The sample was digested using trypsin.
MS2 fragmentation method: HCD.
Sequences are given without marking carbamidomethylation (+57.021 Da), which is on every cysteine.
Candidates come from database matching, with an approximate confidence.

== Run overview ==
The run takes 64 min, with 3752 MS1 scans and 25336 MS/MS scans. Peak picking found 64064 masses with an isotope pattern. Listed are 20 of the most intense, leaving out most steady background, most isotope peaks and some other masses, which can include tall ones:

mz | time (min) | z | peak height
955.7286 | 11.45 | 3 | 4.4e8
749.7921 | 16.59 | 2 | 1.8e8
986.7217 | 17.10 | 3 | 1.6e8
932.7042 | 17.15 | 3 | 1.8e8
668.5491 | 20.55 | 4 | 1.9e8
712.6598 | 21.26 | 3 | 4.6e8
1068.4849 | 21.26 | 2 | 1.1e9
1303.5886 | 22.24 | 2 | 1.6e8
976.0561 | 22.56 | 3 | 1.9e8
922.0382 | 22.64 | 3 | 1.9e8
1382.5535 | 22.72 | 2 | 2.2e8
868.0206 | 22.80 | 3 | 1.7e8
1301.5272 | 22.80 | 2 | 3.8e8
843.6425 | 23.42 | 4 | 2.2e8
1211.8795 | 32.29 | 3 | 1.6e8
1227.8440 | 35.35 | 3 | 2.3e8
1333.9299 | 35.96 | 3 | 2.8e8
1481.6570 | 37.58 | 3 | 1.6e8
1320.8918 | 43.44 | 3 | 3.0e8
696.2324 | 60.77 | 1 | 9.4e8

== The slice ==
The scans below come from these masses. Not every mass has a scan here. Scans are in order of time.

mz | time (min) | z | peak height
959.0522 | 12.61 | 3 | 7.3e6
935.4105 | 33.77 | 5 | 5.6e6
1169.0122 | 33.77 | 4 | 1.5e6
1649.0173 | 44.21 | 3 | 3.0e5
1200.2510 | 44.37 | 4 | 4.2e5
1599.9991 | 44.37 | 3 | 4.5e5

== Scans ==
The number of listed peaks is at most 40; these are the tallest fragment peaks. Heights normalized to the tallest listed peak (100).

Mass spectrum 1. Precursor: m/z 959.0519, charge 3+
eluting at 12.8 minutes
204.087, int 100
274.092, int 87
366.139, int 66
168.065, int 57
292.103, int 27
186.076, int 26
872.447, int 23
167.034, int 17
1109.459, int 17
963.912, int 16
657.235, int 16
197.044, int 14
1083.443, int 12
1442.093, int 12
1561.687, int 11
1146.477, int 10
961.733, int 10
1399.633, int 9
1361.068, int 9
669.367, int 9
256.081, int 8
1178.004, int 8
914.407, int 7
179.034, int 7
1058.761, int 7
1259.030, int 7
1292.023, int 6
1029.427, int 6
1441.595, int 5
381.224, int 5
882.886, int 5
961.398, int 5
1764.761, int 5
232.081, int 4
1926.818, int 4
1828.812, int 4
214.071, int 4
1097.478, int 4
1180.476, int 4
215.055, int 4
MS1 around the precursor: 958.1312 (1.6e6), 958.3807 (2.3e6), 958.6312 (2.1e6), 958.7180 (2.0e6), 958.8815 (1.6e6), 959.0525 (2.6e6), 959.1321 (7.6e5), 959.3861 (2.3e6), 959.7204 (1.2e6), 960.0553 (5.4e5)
Peptide call: no peptide assigned

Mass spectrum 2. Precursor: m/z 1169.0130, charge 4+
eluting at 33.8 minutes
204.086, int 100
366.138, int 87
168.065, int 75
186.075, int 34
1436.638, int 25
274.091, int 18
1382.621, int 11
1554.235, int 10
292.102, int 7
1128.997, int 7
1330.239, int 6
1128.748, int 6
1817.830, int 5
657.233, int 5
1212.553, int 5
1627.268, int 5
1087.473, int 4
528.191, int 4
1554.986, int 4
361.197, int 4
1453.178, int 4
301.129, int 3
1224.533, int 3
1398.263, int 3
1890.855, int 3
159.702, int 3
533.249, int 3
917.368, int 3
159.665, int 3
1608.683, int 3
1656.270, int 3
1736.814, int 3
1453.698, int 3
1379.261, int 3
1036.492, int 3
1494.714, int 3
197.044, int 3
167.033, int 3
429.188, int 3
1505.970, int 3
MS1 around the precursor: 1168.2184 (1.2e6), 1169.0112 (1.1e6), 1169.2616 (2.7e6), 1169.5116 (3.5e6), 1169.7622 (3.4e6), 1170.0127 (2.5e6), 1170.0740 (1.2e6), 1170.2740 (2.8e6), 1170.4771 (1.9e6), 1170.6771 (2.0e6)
Peptide call: IQGEEIVFHDLNLTAHGISHCPTCR carrying about 1769 Da of N-glycan of unsettled composition, 0.90
Peak annotations:
y4	533.249
y7	917.368
y9	1087.473
y10	1224.533
y15	1736.814
HexNAc-2H2O oxonium	168.065
HexNAc-H2O oxonium	186.075
HexNAc oxonium	204.086
HexHexNAc oxonium	366.138
Hex2HexNAc oxonium	528.191
Y1 2+	1554.235
Y1+Fuc 2+	1627.268
Y4 2+	1817.830

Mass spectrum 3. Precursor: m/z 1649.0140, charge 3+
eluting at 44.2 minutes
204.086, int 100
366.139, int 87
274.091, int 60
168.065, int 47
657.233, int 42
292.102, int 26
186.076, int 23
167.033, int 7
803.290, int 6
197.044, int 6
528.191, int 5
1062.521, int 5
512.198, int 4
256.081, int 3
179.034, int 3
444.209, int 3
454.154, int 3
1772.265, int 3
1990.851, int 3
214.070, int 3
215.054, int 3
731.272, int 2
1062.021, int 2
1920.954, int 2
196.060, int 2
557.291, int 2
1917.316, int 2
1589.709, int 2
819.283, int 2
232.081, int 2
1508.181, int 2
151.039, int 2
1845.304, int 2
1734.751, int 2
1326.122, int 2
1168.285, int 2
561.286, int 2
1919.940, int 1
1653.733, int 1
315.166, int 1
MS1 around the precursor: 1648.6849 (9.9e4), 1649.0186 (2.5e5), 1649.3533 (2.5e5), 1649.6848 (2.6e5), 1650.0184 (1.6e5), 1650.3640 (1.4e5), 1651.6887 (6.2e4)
Peptide call: SVQEIQATFFYFTPNK, glycosylated (about 3024 Da of glycan, composition uncertain), taking the precursor as the M+1 isotope peak, 0.90
Peak annotations:
b3	315.166
b4	444.209
b5	557.291
HexNAc-2H2O oxonium	168.065
HexNAc-H2O oxonium	186.076
HexNAc oxonium	204.086
NeuAc-H2O oxonium	274.091
NeuAc oxonium	292.102
HexHexNAc oxonium	366.139
HexHexNAcFuc oxonium	512.198
Hex2HexNAc oxonium	528.191
HexHexNAcNeuAc oxonium	657.233
Y1 2+	1062.021
Y0	1919.940
Y1 2+ 13C	1062.521
Y0 13C	1920.954

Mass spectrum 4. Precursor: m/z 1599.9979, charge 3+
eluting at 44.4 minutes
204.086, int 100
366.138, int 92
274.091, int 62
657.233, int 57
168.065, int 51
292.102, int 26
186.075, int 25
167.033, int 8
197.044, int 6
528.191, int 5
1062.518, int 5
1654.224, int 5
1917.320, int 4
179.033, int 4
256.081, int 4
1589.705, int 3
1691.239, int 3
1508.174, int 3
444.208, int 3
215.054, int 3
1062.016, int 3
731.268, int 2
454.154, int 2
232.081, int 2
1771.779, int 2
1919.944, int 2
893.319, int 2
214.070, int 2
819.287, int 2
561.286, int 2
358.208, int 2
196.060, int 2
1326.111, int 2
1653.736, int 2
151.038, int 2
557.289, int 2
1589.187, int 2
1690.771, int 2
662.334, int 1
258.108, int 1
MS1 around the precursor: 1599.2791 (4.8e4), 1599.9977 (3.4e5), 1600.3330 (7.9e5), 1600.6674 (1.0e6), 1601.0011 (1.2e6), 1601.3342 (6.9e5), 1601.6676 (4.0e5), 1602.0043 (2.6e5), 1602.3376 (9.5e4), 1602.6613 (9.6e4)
Peptide call: SVQEIQATFFYFTPNK, glycosylated (about 2878 Da of glycan, composition uncertain), 0.90
Peak annotations:
y3	358.208
b4	444.208
b5	557.289
HexNAc-2H2O oxonium	168.065
HexNAc-H2O oxonium	186.075
HexNAc oxonium	204.086
NeuAc-H2O oxonium	274.091
NeuAc oxonium	292.102
HexHexNAc oxonium	366.138
Hex2HexNAc oxonium	528.191
HexHexNAcNeuAc oxonium	657.233
Y1 2+	1062.016
Y0	1919.944
int. QE	258.108
Y1 2+ 13C	1062.518

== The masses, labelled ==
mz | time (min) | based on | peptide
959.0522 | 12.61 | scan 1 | unlabelled
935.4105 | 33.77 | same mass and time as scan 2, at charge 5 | IQGEEIVFHDLNLTAHGISHCPTCR carrying about 1769 Da of N-glycan of unsettled composition
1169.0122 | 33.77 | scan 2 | IQGEEIVFHDLNLTAHGISHCPTCR, glycosylated (about 1769 Da of glycan, composition uncertain)
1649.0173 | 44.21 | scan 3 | SVQEIQATFFYFTPNK with an N-glycan of about 3024 Da, composition not settled, taking the precursor as the M+1 isotope peak
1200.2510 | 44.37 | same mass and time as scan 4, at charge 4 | SVQEIQATFFYFTPNK plus an N-glycan near 2878 Da; its composition is open
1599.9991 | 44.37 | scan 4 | SVQEIQATFFYFTPNK, glycosylated (about 2878 Da of glycan, composition uncertain)